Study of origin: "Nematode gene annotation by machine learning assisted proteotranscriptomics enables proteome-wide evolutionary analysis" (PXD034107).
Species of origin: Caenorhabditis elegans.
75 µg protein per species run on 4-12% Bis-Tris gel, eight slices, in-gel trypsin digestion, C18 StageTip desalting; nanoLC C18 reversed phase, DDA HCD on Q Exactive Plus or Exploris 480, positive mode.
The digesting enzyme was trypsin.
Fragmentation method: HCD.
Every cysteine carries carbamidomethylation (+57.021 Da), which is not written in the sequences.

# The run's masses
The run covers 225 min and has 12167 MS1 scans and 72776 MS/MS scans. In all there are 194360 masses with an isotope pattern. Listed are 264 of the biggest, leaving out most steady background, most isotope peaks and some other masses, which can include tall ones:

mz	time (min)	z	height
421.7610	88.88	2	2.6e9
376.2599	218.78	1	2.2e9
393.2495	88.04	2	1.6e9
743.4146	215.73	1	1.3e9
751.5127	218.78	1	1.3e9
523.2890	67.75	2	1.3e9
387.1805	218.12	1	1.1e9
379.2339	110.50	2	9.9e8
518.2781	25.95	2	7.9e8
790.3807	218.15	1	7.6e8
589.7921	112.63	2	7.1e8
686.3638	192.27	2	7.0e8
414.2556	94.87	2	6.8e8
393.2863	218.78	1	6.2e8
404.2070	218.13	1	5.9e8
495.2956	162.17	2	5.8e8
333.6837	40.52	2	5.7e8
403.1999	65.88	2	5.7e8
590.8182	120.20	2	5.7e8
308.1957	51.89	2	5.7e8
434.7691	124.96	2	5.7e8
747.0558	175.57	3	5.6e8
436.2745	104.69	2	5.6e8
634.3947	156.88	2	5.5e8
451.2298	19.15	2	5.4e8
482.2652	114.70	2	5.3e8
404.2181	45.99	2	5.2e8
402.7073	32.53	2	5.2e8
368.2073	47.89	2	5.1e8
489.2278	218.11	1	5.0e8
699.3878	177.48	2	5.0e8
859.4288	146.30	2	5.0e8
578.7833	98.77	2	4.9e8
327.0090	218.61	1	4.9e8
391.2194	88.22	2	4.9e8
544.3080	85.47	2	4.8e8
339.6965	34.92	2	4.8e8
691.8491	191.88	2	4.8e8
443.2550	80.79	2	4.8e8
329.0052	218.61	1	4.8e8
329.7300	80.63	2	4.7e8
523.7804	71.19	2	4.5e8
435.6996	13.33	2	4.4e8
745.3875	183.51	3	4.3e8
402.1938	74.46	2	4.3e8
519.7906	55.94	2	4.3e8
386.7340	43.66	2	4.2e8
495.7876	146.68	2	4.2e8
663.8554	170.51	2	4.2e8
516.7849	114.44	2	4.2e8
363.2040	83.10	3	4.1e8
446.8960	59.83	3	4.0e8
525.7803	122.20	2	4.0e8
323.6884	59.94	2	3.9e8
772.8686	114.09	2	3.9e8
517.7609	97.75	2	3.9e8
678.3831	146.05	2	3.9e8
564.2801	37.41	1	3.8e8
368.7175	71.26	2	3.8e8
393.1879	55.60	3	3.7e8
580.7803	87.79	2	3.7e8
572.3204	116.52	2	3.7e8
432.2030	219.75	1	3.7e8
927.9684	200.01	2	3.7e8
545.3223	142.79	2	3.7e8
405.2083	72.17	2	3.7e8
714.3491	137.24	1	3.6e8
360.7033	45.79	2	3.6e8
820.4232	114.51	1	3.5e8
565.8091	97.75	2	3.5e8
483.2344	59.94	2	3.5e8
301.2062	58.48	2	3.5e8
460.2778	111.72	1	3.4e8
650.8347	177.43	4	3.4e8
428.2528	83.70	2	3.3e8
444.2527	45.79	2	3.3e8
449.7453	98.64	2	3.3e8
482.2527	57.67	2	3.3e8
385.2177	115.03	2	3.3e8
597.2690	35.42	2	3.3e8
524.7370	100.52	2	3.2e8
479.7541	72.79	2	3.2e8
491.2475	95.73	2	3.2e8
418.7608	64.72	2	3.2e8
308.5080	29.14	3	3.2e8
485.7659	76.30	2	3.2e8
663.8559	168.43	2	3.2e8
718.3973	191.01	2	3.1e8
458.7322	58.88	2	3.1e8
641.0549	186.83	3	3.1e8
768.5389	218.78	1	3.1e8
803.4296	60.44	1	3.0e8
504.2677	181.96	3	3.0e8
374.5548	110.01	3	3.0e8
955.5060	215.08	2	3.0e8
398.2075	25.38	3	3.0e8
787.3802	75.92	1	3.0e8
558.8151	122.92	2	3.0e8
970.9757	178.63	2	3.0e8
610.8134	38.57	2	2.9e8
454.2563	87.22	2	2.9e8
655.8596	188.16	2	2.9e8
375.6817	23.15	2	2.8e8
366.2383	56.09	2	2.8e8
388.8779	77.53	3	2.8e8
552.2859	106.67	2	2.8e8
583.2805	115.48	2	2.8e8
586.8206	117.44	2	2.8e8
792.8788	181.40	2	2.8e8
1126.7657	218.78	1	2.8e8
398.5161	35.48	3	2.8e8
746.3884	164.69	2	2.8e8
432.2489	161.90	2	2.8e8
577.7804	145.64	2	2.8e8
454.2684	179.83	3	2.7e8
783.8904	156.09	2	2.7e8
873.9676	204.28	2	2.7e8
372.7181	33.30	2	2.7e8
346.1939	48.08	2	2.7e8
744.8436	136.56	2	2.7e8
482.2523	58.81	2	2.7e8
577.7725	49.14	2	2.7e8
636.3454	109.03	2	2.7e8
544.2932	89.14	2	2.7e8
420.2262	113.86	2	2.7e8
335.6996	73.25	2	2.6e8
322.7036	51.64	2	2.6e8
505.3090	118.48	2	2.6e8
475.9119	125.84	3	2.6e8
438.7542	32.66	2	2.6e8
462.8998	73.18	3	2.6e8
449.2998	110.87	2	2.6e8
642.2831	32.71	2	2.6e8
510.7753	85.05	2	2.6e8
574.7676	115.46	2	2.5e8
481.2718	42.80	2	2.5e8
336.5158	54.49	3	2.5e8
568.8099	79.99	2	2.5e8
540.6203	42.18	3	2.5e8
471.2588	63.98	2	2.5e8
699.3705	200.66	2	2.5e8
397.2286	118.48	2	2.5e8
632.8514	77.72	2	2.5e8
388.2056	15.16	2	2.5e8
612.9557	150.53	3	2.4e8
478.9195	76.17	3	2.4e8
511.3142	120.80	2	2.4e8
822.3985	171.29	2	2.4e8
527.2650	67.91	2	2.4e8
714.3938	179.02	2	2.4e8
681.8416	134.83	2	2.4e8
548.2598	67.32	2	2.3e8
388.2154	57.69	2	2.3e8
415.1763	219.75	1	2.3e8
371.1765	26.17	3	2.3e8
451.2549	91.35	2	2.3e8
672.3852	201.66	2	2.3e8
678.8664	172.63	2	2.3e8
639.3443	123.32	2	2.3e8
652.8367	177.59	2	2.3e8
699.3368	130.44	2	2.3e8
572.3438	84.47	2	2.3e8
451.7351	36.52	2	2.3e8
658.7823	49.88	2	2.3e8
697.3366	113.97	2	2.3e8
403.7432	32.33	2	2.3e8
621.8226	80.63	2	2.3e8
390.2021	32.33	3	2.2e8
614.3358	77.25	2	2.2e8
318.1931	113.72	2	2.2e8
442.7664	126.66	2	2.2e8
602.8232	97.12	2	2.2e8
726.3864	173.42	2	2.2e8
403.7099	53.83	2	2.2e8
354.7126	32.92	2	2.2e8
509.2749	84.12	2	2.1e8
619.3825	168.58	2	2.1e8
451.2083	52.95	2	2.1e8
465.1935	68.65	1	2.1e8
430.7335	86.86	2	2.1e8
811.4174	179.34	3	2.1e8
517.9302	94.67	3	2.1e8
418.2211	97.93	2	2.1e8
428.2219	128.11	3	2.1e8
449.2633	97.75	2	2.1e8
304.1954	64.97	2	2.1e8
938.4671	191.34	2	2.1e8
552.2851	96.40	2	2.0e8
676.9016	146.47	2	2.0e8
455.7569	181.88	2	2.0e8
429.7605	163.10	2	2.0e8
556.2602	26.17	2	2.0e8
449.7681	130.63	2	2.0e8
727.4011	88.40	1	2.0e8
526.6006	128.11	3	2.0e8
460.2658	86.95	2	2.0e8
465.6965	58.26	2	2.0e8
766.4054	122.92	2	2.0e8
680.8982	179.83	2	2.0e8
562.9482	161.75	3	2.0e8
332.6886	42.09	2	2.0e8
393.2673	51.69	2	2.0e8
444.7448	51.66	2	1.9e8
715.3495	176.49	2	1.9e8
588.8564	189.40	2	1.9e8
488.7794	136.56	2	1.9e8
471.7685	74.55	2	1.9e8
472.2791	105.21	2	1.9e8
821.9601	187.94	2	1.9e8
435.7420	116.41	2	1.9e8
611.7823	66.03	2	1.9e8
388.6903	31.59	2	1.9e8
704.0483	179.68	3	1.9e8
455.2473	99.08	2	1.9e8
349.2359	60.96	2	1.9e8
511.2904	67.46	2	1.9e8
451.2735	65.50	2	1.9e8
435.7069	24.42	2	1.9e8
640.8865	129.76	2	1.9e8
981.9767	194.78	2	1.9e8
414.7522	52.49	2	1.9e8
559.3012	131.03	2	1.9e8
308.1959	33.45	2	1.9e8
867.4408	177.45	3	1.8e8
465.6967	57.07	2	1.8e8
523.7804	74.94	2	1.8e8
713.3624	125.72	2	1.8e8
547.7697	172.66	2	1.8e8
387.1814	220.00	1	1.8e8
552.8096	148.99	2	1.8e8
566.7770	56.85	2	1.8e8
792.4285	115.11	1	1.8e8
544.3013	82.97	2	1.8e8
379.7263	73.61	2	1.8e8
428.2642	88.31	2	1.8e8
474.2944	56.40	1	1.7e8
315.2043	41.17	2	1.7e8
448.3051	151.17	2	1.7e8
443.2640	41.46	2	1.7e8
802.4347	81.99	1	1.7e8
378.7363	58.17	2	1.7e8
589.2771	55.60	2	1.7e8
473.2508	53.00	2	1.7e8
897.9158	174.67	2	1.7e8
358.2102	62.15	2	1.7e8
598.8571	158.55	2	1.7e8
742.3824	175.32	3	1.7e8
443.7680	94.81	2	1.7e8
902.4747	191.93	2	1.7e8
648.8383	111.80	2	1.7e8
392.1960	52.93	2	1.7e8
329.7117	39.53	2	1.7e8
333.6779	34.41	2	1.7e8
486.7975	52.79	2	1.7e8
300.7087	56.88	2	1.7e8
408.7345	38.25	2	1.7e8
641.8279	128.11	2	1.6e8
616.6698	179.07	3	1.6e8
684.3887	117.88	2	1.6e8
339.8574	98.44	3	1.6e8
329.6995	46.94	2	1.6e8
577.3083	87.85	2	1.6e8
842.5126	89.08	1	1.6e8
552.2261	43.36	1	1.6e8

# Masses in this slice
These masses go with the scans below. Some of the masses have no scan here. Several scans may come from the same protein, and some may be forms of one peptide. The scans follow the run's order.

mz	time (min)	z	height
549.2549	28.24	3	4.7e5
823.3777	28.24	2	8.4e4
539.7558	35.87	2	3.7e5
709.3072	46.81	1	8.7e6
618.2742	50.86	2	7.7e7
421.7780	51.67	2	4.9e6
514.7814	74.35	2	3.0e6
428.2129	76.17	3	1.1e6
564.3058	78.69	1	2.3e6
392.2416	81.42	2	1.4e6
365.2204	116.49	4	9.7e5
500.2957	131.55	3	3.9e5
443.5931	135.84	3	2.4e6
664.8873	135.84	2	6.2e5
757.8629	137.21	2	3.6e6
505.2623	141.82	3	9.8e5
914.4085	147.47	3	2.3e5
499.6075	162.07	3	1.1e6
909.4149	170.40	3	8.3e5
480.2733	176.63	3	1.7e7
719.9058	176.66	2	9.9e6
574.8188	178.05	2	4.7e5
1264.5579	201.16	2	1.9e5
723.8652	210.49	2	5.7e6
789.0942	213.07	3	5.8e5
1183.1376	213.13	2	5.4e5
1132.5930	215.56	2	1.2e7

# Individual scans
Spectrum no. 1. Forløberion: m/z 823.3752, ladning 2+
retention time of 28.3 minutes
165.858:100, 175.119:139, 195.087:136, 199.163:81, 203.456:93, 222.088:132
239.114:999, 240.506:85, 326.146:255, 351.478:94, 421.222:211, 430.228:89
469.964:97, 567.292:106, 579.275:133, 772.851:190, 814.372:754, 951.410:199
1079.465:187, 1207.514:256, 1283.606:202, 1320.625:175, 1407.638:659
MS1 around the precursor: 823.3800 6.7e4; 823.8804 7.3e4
Annotation:
175.119,y1+
579.275,y5+
951.410,y8+
1079.465,y9+
1207.514,y10+
1407.638,y12+
772.851,y13++
239.114,b2+
326.146,b3+
567.292,b5+
421.222,b4-H2O+
814.372,p-H2O++
Putative peptide: THSLQQQEN(deam)TDSTR
Certainty: good, 90%
Other candidates: THSLQQQ(deam)ENTDSTR (speculative, 10%)
The doubt is over which residue is modified.

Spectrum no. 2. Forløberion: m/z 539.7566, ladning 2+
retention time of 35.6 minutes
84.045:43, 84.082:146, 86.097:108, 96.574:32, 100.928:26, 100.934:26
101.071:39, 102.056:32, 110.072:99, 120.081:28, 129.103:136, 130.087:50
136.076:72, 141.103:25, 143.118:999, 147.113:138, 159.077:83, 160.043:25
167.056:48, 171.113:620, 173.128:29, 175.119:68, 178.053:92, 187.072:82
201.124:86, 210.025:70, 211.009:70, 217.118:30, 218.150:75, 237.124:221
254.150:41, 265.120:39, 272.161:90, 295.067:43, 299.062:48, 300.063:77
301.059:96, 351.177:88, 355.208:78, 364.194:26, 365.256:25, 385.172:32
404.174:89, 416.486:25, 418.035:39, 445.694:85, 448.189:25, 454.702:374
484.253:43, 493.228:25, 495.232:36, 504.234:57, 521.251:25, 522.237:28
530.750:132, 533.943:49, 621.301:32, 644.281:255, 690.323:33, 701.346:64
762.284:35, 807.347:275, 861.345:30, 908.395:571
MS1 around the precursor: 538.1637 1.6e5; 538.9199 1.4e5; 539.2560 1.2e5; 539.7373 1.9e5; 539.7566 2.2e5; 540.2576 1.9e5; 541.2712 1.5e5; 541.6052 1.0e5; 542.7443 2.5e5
Annotation:
147.113,y1+
218.150,y2+
355.208,y3+
484.253,y4+
644.281,y5+
807.347,y6+
404.174,y6++
908.395,y7+
454.702,y7++
504.234,y8++
171.113,b2+
272.161,b3+
129.103,y1-H2O+
130.087,y1-NH3+
201.124,y2-NH3+
445.694,y7-H2O++
495.232,y8-H2O++
254.150,b3-H2O+
143.118,a2+
530.750,p-H2O++
237.124,internal TY-CO
265.120,internal TY
84.045,imm(E-H2O)
84.082,imm(K-NH3)
102.056,imm(E)
110.072,imm(H)
136.076,imm(Y)
Putative peptide: AVTYCEHAK
Certainty: firm, 99%

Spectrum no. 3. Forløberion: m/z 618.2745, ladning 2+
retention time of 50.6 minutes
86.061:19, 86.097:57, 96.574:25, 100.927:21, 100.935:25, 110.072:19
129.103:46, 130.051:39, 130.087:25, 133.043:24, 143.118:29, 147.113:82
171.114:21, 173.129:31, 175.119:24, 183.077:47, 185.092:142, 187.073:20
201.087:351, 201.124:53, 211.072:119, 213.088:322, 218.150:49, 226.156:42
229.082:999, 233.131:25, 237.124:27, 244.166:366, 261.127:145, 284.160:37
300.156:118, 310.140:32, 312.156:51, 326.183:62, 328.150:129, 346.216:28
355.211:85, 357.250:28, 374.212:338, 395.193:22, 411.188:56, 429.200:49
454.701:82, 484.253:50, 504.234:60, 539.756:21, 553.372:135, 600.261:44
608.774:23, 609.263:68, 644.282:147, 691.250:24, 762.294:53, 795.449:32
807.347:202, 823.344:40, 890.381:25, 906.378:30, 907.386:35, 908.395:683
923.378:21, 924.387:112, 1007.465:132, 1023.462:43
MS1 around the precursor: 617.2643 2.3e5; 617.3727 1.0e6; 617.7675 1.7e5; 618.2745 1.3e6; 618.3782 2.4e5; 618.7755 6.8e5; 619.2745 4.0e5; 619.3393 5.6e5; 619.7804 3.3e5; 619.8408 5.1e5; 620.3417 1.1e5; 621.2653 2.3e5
Compared with scan 2, this peptide measures about 157.04 Da heavier. Shared peaks include that scan's y2+, y3+, y4+, y5+, y6+, y7+, y7++ and y8++. Moved by the same mass: scan 2's b2+ to 328.150 (b3+ here), b3+ to 429.200 (b4+ here).
Annotation:
147.113,y1+
218.150,y2+
355.211,y3+
484.253,y4+
644.282,y5+
807.347,y6+
908.395,y7+
454.701,y7++
1007.465,y8+
504.234,y8++
539.756,y9++
229.082,b2+
328.150,b3+
429.200,b4+
129.103,y1-H2O+
130.087,y1-NH3+
201.124,y2-NH3+
890.381,y7-H2O+
211.072,b2-H2O+
310.140,b3-H2O+
411.188,b4-H2O+
130.051,a1+
201.087,a2+
300.156,a3+
609.263,p-H2O++
143.118,internal AV-CO
171.114,internal AV
110.072,imm(H)
133.043,imm(C(cam))
Putative peptide: (ac)-DAVTYCEHAK
Certainty: fair, 75%
Other candidates: other (speculative, 25%)

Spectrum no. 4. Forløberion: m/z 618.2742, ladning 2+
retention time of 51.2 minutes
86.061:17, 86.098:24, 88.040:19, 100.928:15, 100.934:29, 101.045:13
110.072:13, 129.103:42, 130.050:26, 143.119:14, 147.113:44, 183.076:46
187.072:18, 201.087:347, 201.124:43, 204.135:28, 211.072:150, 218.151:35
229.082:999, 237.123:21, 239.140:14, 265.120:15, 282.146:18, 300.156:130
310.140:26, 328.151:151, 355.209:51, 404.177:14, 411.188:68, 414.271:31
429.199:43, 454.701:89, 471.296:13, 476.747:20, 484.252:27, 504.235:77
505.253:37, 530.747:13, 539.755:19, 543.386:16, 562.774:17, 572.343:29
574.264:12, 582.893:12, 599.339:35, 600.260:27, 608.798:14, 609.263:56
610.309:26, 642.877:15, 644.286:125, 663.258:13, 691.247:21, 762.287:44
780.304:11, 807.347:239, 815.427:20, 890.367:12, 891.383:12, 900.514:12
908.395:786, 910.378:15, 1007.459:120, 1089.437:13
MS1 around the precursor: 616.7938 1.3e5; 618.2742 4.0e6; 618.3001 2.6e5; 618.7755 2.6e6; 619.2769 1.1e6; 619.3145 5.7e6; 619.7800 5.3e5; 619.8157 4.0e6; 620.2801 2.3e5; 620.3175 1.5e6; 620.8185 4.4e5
Compared with scan 2, the neutral mass is about 157.04 Da heavier. Recurring here: scan 2's y3+, y4+, y5+, y6+, y6++, y7+, y7++ and y8++. Moved by the same mass: that scan's b2+ to 328.151 (b3+ here), b3+ to 429.199 (b4+ here).
Annotation:
147.113,y1+
218.151,y2+
355.209,y3+
484.252,y4+
644.286,y5+
807.347,y6+
404.177,y6++
908.395,y7+
454.701,y7++
1007.459,y8+
504.235,y8++
539.755,y9++
229.082,b2+
328.151,b3+
429.199,b4+
1089.437,b9+
129.103,y1-H2O+
201.124,y2-NH3+
530.747,y9-H2O++
211.072,b2-H2O+
310.140,b3-H2O+
411.188,b4-H2O+
130.050,a1+
201.087,a2+
300.156,a3+
609.263,p-H2O++
237.123,internal TY-CO
265.120,internal TY
88.040,imm(D)
110.072,imm(H)
Putative peptide: (ac)-DAVTYCEHAK
Certainty: fair, 80%
Other candidates: other (speculative, 20%)

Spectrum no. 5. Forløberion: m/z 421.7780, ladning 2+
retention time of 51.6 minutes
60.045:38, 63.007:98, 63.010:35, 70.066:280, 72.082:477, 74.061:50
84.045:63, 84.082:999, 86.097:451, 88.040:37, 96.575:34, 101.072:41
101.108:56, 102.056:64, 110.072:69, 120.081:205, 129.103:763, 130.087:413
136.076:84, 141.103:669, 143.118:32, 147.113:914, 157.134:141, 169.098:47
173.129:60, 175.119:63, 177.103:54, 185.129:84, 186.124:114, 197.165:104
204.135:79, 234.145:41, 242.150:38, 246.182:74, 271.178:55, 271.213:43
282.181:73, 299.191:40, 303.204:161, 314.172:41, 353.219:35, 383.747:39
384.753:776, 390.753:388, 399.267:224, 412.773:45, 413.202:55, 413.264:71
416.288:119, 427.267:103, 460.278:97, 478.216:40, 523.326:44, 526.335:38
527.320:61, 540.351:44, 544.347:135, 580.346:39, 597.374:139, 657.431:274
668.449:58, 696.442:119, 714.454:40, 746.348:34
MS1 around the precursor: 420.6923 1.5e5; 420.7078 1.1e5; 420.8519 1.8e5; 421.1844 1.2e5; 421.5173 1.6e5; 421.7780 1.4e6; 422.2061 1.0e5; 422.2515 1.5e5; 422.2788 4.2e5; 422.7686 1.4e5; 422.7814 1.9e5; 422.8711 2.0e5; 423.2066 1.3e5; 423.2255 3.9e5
Annotation:
147.113,y1+
204.135,y2+
416.288,y4+
714.454,y7+
427.267,b4+
526.335,b5+
696.442,b7+
129.103,y1-H2O+
130.087,y1-NH3+
186.124,y2-H2O+
353.219,b3-NH3+
101.108,a1+
668.449,a7+
412.773,p-H2O++
413.264,p-NH3++
72.082,imm(V)
84.045,imm(Q-NH3)
84.082,imm(K-NH3)
86.097,imm(L/I)
101.072,imm(Q)
Putative peptide: KLQGVIGK
Certainty: fair, 75%
Other candidates: AKLNLVGK (speculative, 5%); KLGQVIGK (speculative, 5%); other (speculative, 15%)

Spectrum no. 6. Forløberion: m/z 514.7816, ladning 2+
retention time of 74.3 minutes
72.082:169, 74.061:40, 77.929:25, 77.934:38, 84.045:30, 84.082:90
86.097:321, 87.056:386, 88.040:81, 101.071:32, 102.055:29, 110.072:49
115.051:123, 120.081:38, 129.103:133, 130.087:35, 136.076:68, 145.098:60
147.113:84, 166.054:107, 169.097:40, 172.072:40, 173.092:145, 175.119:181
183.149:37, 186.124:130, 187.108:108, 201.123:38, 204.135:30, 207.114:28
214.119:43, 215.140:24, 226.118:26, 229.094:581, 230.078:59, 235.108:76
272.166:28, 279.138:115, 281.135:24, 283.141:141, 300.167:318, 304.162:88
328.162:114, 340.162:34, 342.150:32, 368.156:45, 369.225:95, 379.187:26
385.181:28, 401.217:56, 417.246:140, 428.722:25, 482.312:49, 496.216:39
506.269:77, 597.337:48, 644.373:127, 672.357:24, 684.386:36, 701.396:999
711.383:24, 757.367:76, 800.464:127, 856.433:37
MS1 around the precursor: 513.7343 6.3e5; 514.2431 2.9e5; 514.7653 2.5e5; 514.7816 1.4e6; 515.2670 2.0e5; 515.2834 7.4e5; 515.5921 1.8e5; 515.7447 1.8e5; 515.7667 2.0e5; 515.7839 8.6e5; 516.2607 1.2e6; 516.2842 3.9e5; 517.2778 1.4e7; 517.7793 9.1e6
Annotation:
175.119,y1+
304.162,y2+
417.246,y3+
644.373,y5+
701.396,y6+
800.464,y7+
115.051,b2+
229.094,b3+
328.162,b4+
385.181,b5+
368.156,b5-NH3+
496.216,b6-NH3+
87.056,a2+
300.167,a4+
506.269,p-NH3++
172.072,internal GN
186.124,internal NV-CO
214.119,internal NV
72.082,imm(V)
84.045,imm(E-H2O)
86.097,imm(L/I)
101.071,imm(Q)
102.055,imm(E)
Putative peptide: GGNVGQVLER
Certainty: firm, 99%

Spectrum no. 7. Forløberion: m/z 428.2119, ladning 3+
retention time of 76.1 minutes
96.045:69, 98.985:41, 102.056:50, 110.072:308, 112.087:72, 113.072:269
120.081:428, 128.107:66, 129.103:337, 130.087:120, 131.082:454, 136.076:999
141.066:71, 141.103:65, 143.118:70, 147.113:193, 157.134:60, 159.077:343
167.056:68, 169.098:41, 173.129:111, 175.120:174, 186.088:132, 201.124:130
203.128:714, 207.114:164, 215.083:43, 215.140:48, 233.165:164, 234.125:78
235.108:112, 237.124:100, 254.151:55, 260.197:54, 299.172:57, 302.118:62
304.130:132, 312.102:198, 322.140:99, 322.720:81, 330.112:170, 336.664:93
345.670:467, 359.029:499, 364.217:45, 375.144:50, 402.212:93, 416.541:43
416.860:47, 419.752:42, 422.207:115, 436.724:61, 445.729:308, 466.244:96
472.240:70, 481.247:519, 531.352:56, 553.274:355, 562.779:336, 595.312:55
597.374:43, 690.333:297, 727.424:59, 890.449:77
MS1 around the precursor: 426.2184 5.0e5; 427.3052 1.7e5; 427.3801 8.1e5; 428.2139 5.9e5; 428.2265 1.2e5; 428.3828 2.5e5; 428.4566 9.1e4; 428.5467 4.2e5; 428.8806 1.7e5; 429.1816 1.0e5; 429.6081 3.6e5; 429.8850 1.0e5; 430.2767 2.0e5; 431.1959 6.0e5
Annotation:
175.120,y1+
466.244,y4+
553.274,y5+
690.333,y6+
345.670,y6++
402.212,y7++
890.449,y8+
445.729,y8++
481.247,y9++
562.779,y10++
159.077,b2+
322.140,b3+
336.664,y6-H2O++
436.724,y8-H2O++
472.240,y9-H2O++
141.066,b2-H2O+
304.130,b3-H2O+
131.082,a2+
422.207,p-H2O+++
173.129,internal SI-CO
201.124,internal SI
207.114,internal YA-CO
235.108,internal YA
110.072,imm(H)
112.087,imm(R-NH3)
120.081,imm(F)
136.076,imm(Y)
Putative peptide: GTYASIHSSGFR
Certainty: firm, 99%

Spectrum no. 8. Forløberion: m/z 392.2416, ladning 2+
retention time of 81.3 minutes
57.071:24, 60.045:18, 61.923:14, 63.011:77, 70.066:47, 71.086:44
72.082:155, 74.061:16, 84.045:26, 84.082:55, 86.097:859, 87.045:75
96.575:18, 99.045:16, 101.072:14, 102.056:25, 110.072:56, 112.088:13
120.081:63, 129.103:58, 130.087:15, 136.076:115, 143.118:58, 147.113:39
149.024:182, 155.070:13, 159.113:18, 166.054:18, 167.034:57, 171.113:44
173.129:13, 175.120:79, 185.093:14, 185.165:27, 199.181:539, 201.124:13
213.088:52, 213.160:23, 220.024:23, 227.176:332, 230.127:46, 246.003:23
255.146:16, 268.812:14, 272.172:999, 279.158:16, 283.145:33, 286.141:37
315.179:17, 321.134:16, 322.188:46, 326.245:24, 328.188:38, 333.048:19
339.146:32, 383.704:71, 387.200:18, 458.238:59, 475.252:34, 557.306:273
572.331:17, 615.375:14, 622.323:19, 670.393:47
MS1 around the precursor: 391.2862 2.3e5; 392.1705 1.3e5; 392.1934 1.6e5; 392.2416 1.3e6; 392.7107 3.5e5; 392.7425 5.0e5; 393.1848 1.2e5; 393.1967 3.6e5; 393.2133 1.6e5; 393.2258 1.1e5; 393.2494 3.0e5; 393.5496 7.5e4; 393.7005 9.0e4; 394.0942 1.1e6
Annotation:
175.120,y1+
272.172,y2+
387.200,y3+
458.238,y4+
557.306,y5+
279.158,y5++
670.393,y6+
227.176,b2+
326.245,b3+
255.146,y2-NH3+
199.181,a2+
143.118,internal VA-CO
171.113,internal VA
185.093,internal DP-CO
185.165,internal LV-CO
213.088,internal DP
213.160,internal LV
286.141,internal VAD
70.066,imm(P)
72.082,imm(V)
86.097,imm(L/I)
112.088,imm(R-NH3)
Putative peptide: LLVADPR
Certainty: firm, 99%

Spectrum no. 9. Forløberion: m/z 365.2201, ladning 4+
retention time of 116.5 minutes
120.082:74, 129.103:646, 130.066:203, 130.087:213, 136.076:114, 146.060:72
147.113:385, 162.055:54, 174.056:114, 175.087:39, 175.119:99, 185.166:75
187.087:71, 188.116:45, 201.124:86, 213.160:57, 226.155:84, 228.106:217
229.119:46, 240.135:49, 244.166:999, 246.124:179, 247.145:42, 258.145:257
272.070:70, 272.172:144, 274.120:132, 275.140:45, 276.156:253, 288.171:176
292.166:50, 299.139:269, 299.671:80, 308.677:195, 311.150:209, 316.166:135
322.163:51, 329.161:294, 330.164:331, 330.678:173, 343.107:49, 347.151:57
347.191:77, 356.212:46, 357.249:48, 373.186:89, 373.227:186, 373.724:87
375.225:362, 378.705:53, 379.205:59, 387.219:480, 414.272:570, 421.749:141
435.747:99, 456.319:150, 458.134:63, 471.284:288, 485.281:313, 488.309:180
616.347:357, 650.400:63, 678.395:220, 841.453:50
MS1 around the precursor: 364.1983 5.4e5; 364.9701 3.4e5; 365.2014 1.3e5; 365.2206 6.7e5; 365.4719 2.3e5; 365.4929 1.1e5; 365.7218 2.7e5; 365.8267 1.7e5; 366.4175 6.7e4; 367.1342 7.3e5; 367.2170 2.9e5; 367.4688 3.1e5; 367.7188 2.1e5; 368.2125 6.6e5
Annotation:
147.113,y1+
276.156,y2+
375.225,y3+
188.116,y3++
488.309,y4+
292.166,b2+
330.678,b5++
387.219,b6++
435.747,b7++
485.281,b8++
129.103,y1-H2O+
130.087,y1-NH3+
258.145,y2-H2O+
471.284,y4-NH3+
275.140,b2-NH3+
322.163,b5-NH3++
378.705,b6-NH3++
678.395,internal PDRIPV
136.076,imm(Y)
379.205,b6-NH3++ isotope
Putative peptide: KYPDRIPVIVEK via the M+1 peak
Certainty: firm, 99%

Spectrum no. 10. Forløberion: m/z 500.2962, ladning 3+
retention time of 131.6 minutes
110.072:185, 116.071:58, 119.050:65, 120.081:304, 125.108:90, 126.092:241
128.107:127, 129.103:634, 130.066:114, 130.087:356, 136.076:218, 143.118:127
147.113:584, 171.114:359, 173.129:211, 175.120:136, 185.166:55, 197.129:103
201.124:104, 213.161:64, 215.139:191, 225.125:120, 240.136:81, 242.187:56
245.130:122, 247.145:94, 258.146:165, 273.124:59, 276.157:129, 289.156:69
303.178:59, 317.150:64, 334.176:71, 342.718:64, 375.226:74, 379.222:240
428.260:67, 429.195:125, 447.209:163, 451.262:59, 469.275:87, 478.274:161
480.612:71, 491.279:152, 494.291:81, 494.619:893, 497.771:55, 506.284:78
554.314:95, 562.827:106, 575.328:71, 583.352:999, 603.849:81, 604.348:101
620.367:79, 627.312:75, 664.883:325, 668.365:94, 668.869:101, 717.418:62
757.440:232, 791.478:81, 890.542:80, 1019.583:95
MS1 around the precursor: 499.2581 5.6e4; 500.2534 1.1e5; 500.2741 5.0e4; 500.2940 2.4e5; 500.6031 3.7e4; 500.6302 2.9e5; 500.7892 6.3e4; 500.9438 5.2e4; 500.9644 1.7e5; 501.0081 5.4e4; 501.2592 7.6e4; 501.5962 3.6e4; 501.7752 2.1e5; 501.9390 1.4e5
Annotation:
147.113,y1+
276.157,y2+
375.226,y3+
342.718,y6++
583.352,y10++
664.883,y11++
171.114,b1+
334.176,b2+
506.284,b8++
562.827,b9++
129.103,y1-H2O+
130.087,y1-NH3+
258.146,y2-H2O+
130.066,y2-NH3++
317.150,b2-NH3+
497.771,b8-NH3++
554.314,b9-NH3++
603.849,b10-NH3++
668.365,b11-NH3++
143.118,a1+
494.291,p-H2O+++
494.619,p-NH3+++
185.166,internal VI-CO
197.129,internal PV
213.161,internal VI
136.076,imm(Y)
604.348,b10-NH3++ isotope
668.869,b11-NH3++ isotope
Putative peptide: (ac)-KYPDRIPVIVEK
Certainty: good, 90%

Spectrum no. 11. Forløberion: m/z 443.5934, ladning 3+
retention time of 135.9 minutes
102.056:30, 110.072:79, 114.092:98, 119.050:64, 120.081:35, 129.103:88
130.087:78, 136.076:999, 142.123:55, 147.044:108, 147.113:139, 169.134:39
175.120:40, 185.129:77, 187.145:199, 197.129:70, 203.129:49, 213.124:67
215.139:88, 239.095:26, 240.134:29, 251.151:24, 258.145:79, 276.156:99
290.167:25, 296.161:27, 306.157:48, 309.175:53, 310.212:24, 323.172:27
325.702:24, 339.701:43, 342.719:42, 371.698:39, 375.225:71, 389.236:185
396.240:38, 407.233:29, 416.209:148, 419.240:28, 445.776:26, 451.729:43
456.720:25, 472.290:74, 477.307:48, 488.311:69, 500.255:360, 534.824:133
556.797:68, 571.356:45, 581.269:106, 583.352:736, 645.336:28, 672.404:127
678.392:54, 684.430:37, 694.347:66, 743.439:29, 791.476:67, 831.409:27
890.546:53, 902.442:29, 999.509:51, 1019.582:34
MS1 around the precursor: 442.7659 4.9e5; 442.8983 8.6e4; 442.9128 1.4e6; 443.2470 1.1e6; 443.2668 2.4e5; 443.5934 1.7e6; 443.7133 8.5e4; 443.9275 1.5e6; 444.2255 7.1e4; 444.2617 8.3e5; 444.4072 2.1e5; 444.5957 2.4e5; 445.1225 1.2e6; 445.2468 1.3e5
Compared with scan 10, this peptide measures about 170.11 Da lighter. The peaks in common include that scan's y1+, y2+, y3+, y6++ and y10++.
Annotation:
147.113,y1+
276.156,y2+
375.225,y3+
488.311,y4+
684.430,y6+
342.719,y6++
477.307,y8++
534.824,y9++
583.352,y10++
389.236,y10+++
645.336,b5+
323.172,b5++
371.698,b6++
129.103,y1-H2O+
130.087,y1-NH3+
258.145,y2-H2O+
169.134,internal PV-CO
197.129,internal PV
310.212,internal IPV
678.392,internal PDRIPV
102.056,imm(E)
136.076,imm(Y)
Putative peptide: YPDRIPVIVEK
Certainty: firm, 99%

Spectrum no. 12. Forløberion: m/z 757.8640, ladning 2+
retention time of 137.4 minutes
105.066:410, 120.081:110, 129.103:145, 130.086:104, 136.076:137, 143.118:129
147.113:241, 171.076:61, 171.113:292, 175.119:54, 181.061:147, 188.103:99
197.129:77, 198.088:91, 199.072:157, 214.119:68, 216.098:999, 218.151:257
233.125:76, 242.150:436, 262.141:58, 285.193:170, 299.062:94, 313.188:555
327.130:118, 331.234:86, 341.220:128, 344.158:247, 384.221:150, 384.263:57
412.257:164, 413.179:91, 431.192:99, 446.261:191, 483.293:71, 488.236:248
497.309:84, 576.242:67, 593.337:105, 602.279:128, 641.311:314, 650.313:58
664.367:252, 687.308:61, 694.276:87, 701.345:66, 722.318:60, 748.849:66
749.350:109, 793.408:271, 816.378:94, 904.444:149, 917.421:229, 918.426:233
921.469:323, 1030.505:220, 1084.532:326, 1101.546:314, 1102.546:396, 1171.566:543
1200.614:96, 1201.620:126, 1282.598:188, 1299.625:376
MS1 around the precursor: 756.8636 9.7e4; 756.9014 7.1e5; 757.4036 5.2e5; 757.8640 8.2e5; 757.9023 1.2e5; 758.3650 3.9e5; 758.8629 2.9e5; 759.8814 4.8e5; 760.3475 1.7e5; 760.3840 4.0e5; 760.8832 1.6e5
Annotation:
147.113,y1+
218.151,y2+
331.234,y3+
446.261,y4+
664.367,y6+
793.408,y7+
921.469,y8+
1084.532,y9+
1171.566,y10+
1299.625,y11+
650.313,y11++
216.098,b2+
344.158,b3+
431.192,b4+
722.318,b6+
129.103,y1-H2O+
130.086,y1-NH3+
904.444,y8-NH3+
1282.598,y11-NH3+
641.311,y11-H2O++
198.088,b2-H2O+
199.072,b2-NH3+
327.130,b3-NH3+
413.179,b4-H2O+
576.242,b5-H2O+
188.103,a2+
748.849,p-H2O++
749.350,p-NH3++
120.081,imm(F)
136.076,imm(Y)
Putative peptide: SQQSYQEAFDIAK
Certainty: firm, 99%

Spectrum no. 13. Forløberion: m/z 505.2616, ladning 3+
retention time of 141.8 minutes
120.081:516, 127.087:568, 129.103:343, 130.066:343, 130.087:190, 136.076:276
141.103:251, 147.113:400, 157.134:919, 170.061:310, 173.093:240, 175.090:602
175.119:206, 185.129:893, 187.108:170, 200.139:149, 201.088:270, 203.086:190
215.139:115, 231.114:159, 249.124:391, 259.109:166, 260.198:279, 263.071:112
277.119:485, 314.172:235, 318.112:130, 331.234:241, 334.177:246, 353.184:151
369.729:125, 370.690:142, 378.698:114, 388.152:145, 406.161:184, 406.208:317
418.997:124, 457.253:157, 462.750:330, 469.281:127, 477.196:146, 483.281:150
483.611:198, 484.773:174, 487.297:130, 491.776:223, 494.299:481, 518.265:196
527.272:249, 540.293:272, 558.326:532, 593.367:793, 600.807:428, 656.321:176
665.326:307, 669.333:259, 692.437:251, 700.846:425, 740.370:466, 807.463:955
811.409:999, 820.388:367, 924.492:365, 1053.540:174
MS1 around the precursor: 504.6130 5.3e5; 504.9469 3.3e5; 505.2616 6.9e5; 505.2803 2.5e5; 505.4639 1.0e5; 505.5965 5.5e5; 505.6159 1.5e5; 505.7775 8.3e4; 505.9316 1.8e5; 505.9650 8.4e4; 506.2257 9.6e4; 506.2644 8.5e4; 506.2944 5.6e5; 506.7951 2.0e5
Annotation:
175.119,y1+
811.409,y6+
406.208,y6++
924.492,y7+
462.750,y7++
1053.540,y8+
527.272,y8++
600.807,y9++
314.172,b3+
518.265,y8-H2O++
215.139,a2+
120.081,imm(F)
136.076,imm(Y)
Putative peptide: ELAFQ(deam)ISKEYER
Certainty: tentative, 50%
Other candidates: other (tentative, 50%)

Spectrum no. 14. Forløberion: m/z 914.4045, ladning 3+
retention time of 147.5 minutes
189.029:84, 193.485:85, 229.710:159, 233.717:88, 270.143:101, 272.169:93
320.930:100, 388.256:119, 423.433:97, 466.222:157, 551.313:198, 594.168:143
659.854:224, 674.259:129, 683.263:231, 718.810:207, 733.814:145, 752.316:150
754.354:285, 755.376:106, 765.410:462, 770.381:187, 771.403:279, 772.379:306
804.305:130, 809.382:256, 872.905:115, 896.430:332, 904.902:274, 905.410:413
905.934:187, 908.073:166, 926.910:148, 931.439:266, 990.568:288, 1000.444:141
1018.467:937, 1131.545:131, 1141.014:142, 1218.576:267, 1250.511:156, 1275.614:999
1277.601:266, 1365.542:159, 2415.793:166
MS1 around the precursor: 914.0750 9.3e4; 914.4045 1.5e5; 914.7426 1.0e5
Annotation:
388.256,y3+
551.313,y4+
771.403,y6+
931.439,y7+
466.222,y7++
1018.467,y8+
1131.545,y9+
1218.576,y10+
1275.614,y11+
772.379,b7+
1250.511,b11+
1365.542,b12+
683.263,b12++
904.902,b17++
1000.444,y8-H2O+
754.354,b7-H2O+
674.259,b12-H2O++
752.316,b14-H2O++
908.073,p-NH3+++
905.410,b17++ isotope
Putative peptide: ESGCKPIGCNM(ox)DVGSLSCGYYQIK via the M+2 peak
Certainty: good, 85%
Other candidates: other (speculative, 15%)

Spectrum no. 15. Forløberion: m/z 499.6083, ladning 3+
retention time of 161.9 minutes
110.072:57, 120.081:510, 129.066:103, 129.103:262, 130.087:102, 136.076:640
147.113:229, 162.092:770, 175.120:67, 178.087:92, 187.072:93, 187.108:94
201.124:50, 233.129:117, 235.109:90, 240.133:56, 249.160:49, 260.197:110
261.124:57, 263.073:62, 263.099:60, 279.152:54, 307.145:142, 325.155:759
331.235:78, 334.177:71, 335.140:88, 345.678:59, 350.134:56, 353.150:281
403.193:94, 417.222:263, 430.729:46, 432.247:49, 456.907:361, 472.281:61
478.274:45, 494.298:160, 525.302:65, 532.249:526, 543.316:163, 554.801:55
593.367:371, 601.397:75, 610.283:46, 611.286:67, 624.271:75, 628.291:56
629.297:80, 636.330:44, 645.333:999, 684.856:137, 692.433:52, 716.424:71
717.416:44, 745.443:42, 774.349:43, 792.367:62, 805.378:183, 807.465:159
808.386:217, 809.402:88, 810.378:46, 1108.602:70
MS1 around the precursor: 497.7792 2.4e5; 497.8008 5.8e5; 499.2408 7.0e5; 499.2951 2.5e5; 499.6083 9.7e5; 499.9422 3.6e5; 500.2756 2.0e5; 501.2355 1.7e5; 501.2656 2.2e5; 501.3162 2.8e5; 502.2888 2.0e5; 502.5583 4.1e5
Annotation:
147.113,y1+
260.197,y2+
331.235,y3+
494.298,y4+
593.367,y5+
692.433,y6+
807.465,y7+
472.281,b4+
543.316,b5+
345.678,b6++
805.378,b7+
403.193,b7++
129.103,y1-H2O+
130.087,y1-NH3+
525.302,b5-H2O+
478.274,p-CH4SO+++
334.177,internal VYA
136.076,imm(Y)
Putative peptide: (ac)-KTVTAM(ox)DVVYALK
Certainty: tentative, 45%
Other candidates: other (tentative, 55%)

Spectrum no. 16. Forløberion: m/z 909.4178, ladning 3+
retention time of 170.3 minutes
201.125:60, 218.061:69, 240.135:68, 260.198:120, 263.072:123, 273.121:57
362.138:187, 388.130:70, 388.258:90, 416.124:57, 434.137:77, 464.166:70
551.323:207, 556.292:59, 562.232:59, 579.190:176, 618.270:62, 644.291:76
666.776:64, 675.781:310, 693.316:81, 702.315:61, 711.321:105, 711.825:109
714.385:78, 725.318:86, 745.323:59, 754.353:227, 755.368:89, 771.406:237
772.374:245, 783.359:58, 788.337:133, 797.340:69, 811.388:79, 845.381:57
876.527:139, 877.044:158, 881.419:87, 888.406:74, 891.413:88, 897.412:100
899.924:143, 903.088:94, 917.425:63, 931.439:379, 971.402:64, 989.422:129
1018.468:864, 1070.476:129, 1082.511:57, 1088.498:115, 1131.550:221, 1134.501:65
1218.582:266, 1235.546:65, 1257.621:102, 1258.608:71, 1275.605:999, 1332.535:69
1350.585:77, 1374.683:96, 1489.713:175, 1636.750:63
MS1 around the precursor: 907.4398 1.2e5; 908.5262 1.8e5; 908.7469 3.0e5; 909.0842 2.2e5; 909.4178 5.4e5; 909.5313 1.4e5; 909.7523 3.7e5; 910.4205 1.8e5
Annotation:
260.198,y2+
388.258,y3+
551.323,y4+
714.385,y5+
771.406,y6+
931.439,y7+
1018.468,y8+
1131.550,y9+
1218.582,y10+
1275.605,y11+
1374.683,y12+
1489.713,y13+
434.137,b4+
562.232,b5+
772.374,b7+
989.422,b9+
416.124,b4-H2O+
754.353,b7-H2O+
811.388,b8-H2O+
971.402,b9-H2O+
201.125,internal SL
218.061,internal GC
Putative peptide: ESGCKPIGCNMDVGSLSCGYYQIK via the M+3 peak
Certainty: good, 90%

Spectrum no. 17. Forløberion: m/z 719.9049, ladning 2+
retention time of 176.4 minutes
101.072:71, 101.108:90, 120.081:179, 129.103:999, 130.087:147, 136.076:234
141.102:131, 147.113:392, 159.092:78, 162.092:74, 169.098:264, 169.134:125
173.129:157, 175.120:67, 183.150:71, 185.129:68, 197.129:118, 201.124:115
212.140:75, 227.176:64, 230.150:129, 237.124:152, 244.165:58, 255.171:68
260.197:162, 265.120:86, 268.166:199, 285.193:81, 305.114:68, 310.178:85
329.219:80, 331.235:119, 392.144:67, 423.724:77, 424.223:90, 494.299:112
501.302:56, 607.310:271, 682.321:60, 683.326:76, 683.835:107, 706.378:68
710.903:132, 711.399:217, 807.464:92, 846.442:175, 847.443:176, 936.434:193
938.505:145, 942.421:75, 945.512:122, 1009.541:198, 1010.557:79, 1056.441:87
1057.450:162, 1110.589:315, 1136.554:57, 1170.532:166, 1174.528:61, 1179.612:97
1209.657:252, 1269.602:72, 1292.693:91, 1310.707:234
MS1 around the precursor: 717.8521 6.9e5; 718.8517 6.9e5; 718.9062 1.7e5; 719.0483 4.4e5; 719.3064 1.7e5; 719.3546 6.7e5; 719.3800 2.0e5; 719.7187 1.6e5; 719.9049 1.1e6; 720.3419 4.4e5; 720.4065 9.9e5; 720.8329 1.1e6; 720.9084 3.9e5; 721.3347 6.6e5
Annotation:
147.113,y1+
260.197,y2+
331.235,y3+
494.299,y4+
807.464,y7+
938.505,y8+
1009.541,y9+
1110.589,y10+
1209.657,y11+
1310.707,y12+
230.150,b2+
329.219,b3+
501.302,b5+
846.442,b8+
423.724,b8++
945.512,b9+
1179.612,b11+
1292.693,b12+
129.103,y1-H2O+
130.087,y1-NH3+
212.140,b2-H2O+
101.108,a1+
710.903,p-H2O++
173.129,internal TV-CO
185.129,internal AL
201.124,internal TV
136.076,imm(Y)
711.399,p-H2O++ isotope
847.443,b8+ isotope
Putative peptide: KTVTAMDVVYALK
Certainty: firm, 99%

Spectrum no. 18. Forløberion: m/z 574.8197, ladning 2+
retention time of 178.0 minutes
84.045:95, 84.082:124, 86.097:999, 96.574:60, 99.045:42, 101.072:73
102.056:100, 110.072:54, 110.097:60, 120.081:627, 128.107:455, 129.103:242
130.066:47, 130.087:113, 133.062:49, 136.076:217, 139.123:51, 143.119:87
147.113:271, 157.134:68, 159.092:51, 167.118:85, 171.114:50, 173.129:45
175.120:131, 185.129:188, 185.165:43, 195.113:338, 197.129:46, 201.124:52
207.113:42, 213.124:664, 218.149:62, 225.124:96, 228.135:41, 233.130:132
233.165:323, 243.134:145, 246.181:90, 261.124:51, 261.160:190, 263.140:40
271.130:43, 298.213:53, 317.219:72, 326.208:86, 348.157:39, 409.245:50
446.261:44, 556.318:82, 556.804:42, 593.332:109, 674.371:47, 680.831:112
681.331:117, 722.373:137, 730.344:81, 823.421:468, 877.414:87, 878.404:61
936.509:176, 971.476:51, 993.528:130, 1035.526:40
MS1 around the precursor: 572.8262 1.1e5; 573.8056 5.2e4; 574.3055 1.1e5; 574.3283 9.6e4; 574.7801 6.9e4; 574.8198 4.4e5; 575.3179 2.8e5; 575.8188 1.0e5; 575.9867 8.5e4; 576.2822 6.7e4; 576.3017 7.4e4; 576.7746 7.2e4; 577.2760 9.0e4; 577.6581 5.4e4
Annotation:
147.113,y1+
246.181,y2+
317.219,y3+
446.261,y4+
593.332,y5+
722.373,y6+
823.421,y7+
936.509,y8+
993.528,y9+
213.124,b2+
326.208,b3+
129.103,y1-H2O+
130.087,y1-NH3+
195.113,b2-H2O+
409.245,b4-H2O+
128.107,a1+
185.129,a2+
298.213,a3+
143.119,internal GL-CO
171.114,internal GL
348.157,internal FEA
84.045,imm(E-H2O)
84.082,imm(K-NH3)
86.097,imm(L/I)
102.056,imm(E)
120.081,imm(F)
Putative peptide: (ac)-LGLTEFEAVK
Certainty: good, 85%
Other candidates: other (speculative, 15%)

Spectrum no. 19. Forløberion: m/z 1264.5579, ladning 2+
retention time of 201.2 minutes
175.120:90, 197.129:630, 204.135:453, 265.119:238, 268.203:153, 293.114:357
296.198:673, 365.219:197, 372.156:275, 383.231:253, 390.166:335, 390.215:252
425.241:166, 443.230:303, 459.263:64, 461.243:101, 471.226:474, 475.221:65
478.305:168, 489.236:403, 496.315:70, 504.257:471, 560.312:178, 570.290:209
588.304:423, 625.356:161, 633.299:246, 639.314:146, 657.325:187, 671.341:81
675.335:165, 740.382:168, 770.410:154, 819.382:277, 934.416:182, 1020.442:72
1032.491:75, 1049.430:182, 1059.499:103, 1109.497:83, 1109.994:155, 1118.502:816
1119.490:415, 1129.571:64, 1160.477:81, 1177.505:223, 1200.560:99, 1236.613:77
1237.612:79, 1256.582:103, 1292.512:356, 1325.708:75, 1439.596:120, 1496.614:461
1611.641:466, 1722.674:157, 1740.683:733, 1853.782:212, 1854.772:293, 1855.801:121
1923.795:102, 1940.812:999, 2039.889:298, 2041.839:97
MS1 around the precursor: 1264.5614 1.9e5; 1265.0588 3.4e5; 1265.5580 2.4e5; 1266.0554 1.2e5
Annotation:
204.135,y2+
390.215,y3+
504.257,y4+
1496.614,y12+
1611.641,y13+
1740.683,y14+
1853.782,y15+
1940.812,y16+
2039.889,y17+
1020.442,y17++
1118.502,y19++
293.114,b2+
390.166,b3+
489.236,b4+
588.304,b5+
675.335,b6+
1032.491,b9+
1722.674,y14-H2O+
1923.795,y16-NH3+
1109.497,y19-H2O++
1109.994,y19-NH3++
372.156,b3-H2O+
471.226,b4-H2O+
570.290,b5-H2O+
657.325,b6-H2O+
770.410,b7-H2O+
265.119,a2+
461.243,a4+
560.312,a5+
197.129,internal PV
296.198,internal PVV
383.231,internal PVVS
459.263,internal YPVV
496.315,internal PVVSI
625.356,internal PVVSIE
1854.772,y15+ isotope
Putative peptide: EYPVVSIEDAFDQDDWDNWGK
Certainty: firm, 99%

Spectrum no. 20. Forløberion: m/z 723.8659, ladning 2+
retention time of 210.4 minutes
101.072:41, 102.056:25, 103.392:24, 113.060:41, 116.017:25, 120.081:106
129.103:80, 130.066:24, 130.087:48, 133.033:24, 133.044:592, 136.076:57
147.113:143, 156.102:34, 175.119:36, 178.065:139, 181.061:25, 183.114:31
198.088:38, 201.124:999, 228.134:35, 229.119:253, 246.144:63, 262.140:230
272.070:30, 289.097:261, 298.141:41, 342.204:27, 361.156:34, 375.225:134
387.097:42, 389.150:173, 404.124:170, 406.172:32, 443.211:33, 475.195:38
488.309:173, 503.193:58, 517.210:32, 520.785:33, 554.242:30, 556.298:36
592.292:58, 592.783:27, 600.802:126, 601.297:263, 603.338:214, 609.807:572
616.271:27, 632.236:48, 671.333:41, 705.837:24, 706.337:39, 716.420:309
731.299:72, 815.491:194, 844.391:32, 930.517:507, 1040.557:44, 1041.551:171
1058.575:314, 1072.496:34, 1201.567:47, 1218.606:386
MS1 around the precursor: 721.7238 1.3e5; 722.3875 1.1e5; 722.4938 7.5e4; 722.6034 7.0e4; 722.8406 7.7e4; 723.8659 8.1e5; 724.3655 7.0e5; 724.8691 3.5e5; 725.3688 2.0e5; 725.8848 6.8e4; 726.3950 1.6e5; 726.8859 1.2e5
Annotation:
147.113,y1+
262.140,y2+
375.225,y3+
488.309,y4+
603.338,y5+
716.420,y6+
815.491,y7+
930.517,y8+
1058.575,y9+
1218.606,y10+
609.807,y10++
229.119,b2+
389.150,b3+
517.210,b4+
632.236,b5+
731.299,b6+
844.391,b7+
1072.496,b9+
129.103,y1-H2O+
130.087,y1-NH3+
1040.557,y9-H2O+
1041.551,y9-NH3+
520.785,y9-H2O++
600.802,y10-H2O++
601.297,y10-NH3++
201.124,a2+
361.156,a3+
289.097,internal CQ
342.204,internal LN(deam)L
404.124,internal CQD
503.193,internal CQDV
101.072,imm(Q)
133.044,imm(C(cam))
Putative peptide: DICQDVLN(deam)LLDK
Certainty: firm, 99%

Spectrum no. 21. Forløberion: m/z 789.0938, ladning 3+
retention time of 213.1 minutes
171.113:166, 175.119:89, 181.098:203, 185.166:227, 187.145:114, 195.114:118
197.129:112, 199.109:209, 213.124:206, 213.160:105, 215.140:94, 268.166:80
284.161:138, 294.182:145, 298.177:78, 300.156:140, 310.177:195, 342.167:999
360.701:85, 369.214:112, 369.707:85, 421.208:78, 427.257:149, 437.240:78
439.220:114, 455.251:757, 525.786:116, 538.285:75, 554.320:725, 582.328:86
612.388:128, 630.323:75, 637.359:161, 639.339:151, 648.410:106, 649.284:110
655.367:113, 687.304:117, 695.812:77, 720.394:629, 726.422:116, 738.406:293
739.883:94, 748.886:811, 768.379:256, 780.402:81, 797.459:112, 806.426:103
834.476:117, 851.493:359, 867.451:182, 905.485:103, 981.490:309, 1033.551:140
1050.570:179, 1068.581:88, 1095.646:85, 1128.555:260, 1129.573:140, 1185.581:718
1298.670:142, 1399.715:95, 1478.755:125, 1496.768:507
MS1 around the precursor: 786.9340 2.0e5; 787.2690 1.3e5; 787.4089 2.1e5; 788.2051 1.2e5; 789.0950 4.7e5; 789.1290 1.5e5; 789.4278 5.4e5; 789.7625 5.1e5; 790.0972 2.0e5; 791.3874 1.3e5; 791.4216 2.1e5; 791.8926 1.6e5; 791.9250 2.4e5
Annotation:
310.177,y2+
439.220,y3+
538.285,y4+
639.339,y5+
768.379,y6+
867.451,y7+
981.490,y8+
1128.555,y9+
1185.581,y10+
1298.670,y11+
1399.715,y12+
1496.768,y13+
748.886,y13++
213.124,b2+
342.167,b3+
455.251,b4+
554.320,b5+
655.367,b6+
421.208,y3-H2O+
1478.755,y13-H2O+
739.883,y13-H2O++
195.114,b2-H2O+
437.240,b4-H2O+
637.359,b6-H2O+
738.406,b7-H2O+
851.493,b8-H2O+
427.257,a4+
171.113,internal IG
181.098,internal PT-H2O
185.166,internal IV-CO
187.145,internal TI-CO
197.129,internal TI-H2O
199.109,internal PT
213.160,internal IV
215.140,internal TI
300.156,internal GEI
369.214,internal PTIG
630.323,internal PTIGFN
Putative peptide: (ac)-LGEIVTTIPTIGFNVETVEYK
Certainty: good, 85%
Other candidates: other (speculative, 15%)

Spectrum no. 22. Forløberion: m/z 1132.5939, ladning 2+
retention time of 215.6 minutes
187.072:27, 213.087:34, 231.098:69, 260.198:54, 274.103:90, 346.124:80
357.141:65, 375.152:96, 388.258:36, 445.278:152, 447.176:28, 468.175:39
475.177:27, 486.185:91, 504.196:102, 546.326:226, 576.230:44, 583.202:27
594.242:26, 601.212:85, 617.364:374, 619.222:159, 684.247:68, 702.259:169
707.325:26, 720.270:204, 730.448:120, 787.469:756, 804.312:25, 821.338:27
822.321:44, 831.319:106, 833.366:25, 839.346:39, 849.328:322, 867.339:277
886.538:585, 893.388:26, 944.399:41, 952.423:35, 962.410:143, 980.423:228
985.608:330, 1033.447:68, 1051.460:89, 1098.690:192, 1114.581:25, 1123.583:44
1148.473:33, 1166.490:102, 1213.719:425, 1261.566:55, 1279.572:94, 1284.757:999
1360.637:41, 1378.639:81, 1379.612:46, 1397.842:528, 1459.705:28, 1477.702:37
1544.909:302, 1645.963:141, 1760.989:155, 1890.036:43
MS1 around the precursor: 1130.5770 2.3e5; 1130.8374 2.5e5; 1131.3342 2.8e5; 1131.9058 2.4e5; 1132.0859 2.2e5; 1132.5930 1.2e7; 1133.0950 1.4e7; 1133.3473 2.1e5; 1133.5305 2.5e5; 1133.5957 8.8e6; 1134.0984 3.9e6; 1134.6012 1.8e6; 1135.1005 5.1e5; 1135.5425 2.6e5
Annotation:
260.198,y2+
388.258,y3+
445.278,y4+
546.326,y5+
617.364,y6+
730.448,y7+
787.469,y8+
886.538,y9+
985.608,y10+
1098.690,y11+
1213.719,y12+
1284.757,y13+
1397.842,y14+
1544.909,y15+
1645.963,y16+
1760.989,y17+
1890.036,y18+
274.103,b3+
375.152,b4+
504.196,b5+
619.222,b6+
720.270,b7+
867.339,b8+
980.423,b9+
1051.460,b10+
1166.490,b11+
1279.572,b12+
1378.639,b13+
1477.702,b14+
357.141,b4-H2O+
486.185,b5-H2O+
601.212,b6-H2O+
702.259,b7-H2O+
849.328,b8-H2O+
962.410,b9-H2O+
1033.447,b10-H2O+
1148.473,b11-H2O+
1261.566,b12-H2O+
1360.637,b13-H2O+
1459.705,b14-H2O+
839.346,a8+
952.423,a9+
1123.583,p-H2O++
187.072,internal GE
213.087,internal ET-H2O
231.098,internal ET
346.124,internal TED
447.176,internal TEDT
Putative peptide: SGETEDTFIADLVVGLATGQIK
Certainty: firm, 99%

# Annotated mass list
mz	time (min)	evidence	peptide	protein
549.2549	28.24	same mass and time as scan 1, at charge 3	THSLQQQEN(deam)TDSTR (site uncertain)	ifb-1
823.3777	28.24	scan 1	THSLQQQEN(deam)TDSTR (site uncertain)	ifb-1
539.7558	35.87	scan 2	AVTYCEHAK	his-1
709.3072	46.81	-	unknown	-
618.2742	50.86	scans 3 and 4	(ac)-DAVTYCEHAK (uncertain)	his-1, if the peptide is right
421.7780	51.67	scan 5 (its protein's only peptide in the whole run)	KLQGVIGK (uncertain)	ncbp-1, if the peptide is right (rests on one peptide)
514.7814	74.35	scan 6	GGNVGQVLER	F46H5.3
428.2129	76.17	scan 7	GTYASIHSSGFR	hel-1
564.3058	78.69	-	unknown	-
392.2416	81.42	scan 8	LLVADPR	rps-16
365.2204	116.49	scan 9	KYPDRIPVIVEK via the M+1 peak	lgg-1
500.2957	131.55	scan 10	(ac)-KYPDRIPVIVEK	lgg-1
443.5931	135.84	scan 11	YPDRIPVIVEK	lgg-1
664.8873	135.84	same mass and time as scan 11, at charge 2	YPDRIPVIVEK	lgg-1
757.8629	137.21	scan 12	SQQSYQEAFDIAK	ftt-2
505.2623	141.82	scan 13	ELAFQ(deam)ISKEYER (only a guess)	hel-1, if the peptide is right
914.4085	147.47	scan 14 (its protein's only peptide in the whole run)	ESGCKPIGCNM(ox)DVGSLSCGYYQIK via the M+2 peak	ilys-3 (rests on one peptide)
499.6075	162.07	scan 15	(ac)-KTVTAM(ox)DVVYALK (only a guess)	his-1, if the peptide is right
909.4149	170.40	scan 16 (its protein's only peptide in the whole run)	ESGCKPIGCNMDVGSLSCGYYQIK via the M+3 peak	ilys-3 (rests on one peptide)
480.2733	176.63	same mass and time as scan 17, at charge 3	KTVTAMDVVYALK	his-1
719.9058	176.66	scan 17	KTVTAMDVVYALK	his-1
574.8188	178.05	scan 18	(ac)-LGLTEFEAVK	F46H5.3
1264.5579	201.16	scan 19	EYPVVSIEDAFDQDDWDNWGK	enol-1
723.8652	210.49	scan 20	DICQDVLN(deam)LLDK	ftt-2
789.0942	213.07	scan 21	(ac)-LGEIVTTIPTIGFNVETVEYK	arf-1
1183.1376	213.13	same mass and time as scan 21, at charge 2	(ac)-LGEIVTTIPTIGFNVETVEYK	arf-1
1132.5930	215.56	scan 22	SGETEDTFIADLVVGLATGQIK	enol-1

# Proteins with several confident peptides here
- Scans 2 and 17: 2 peptides of Histone H4 (his-1, P62784, Caenorhabditis elegans). These scans cover residues 70-78 and 80-92 of its 103 residues. Scans 3, 4 and 15 may belong here too.
- Scans 6 and 18: 2 peptides of Probable arginine kinase F46H5.3 (F46H5.3, Q10454, Caenorhabditis elegans). These scans cover residues 277-286 and 371-380 of its 396 residues.
- Scans 9, 10 and 11: 2 peptides of Protein lgg-1 (lgg-1, Q09490, Caenorhabditis elegans). These scans cover residues 24-35 of its 123 residues.
- Scans 12 and 20: 2 peptides of 14-3-3-like protein 2 (ftt-2, Q20655, Caenorhabditis elegans). These scans cover residues 94-105 and 147-159 of its 248 residues.
- Scans 19 and 22: 2 peptides of Enolase (enol-1, Q27527, Caenorhabditis elegans). These scans cover residues 287-307 and 374-395 of its 434 residues.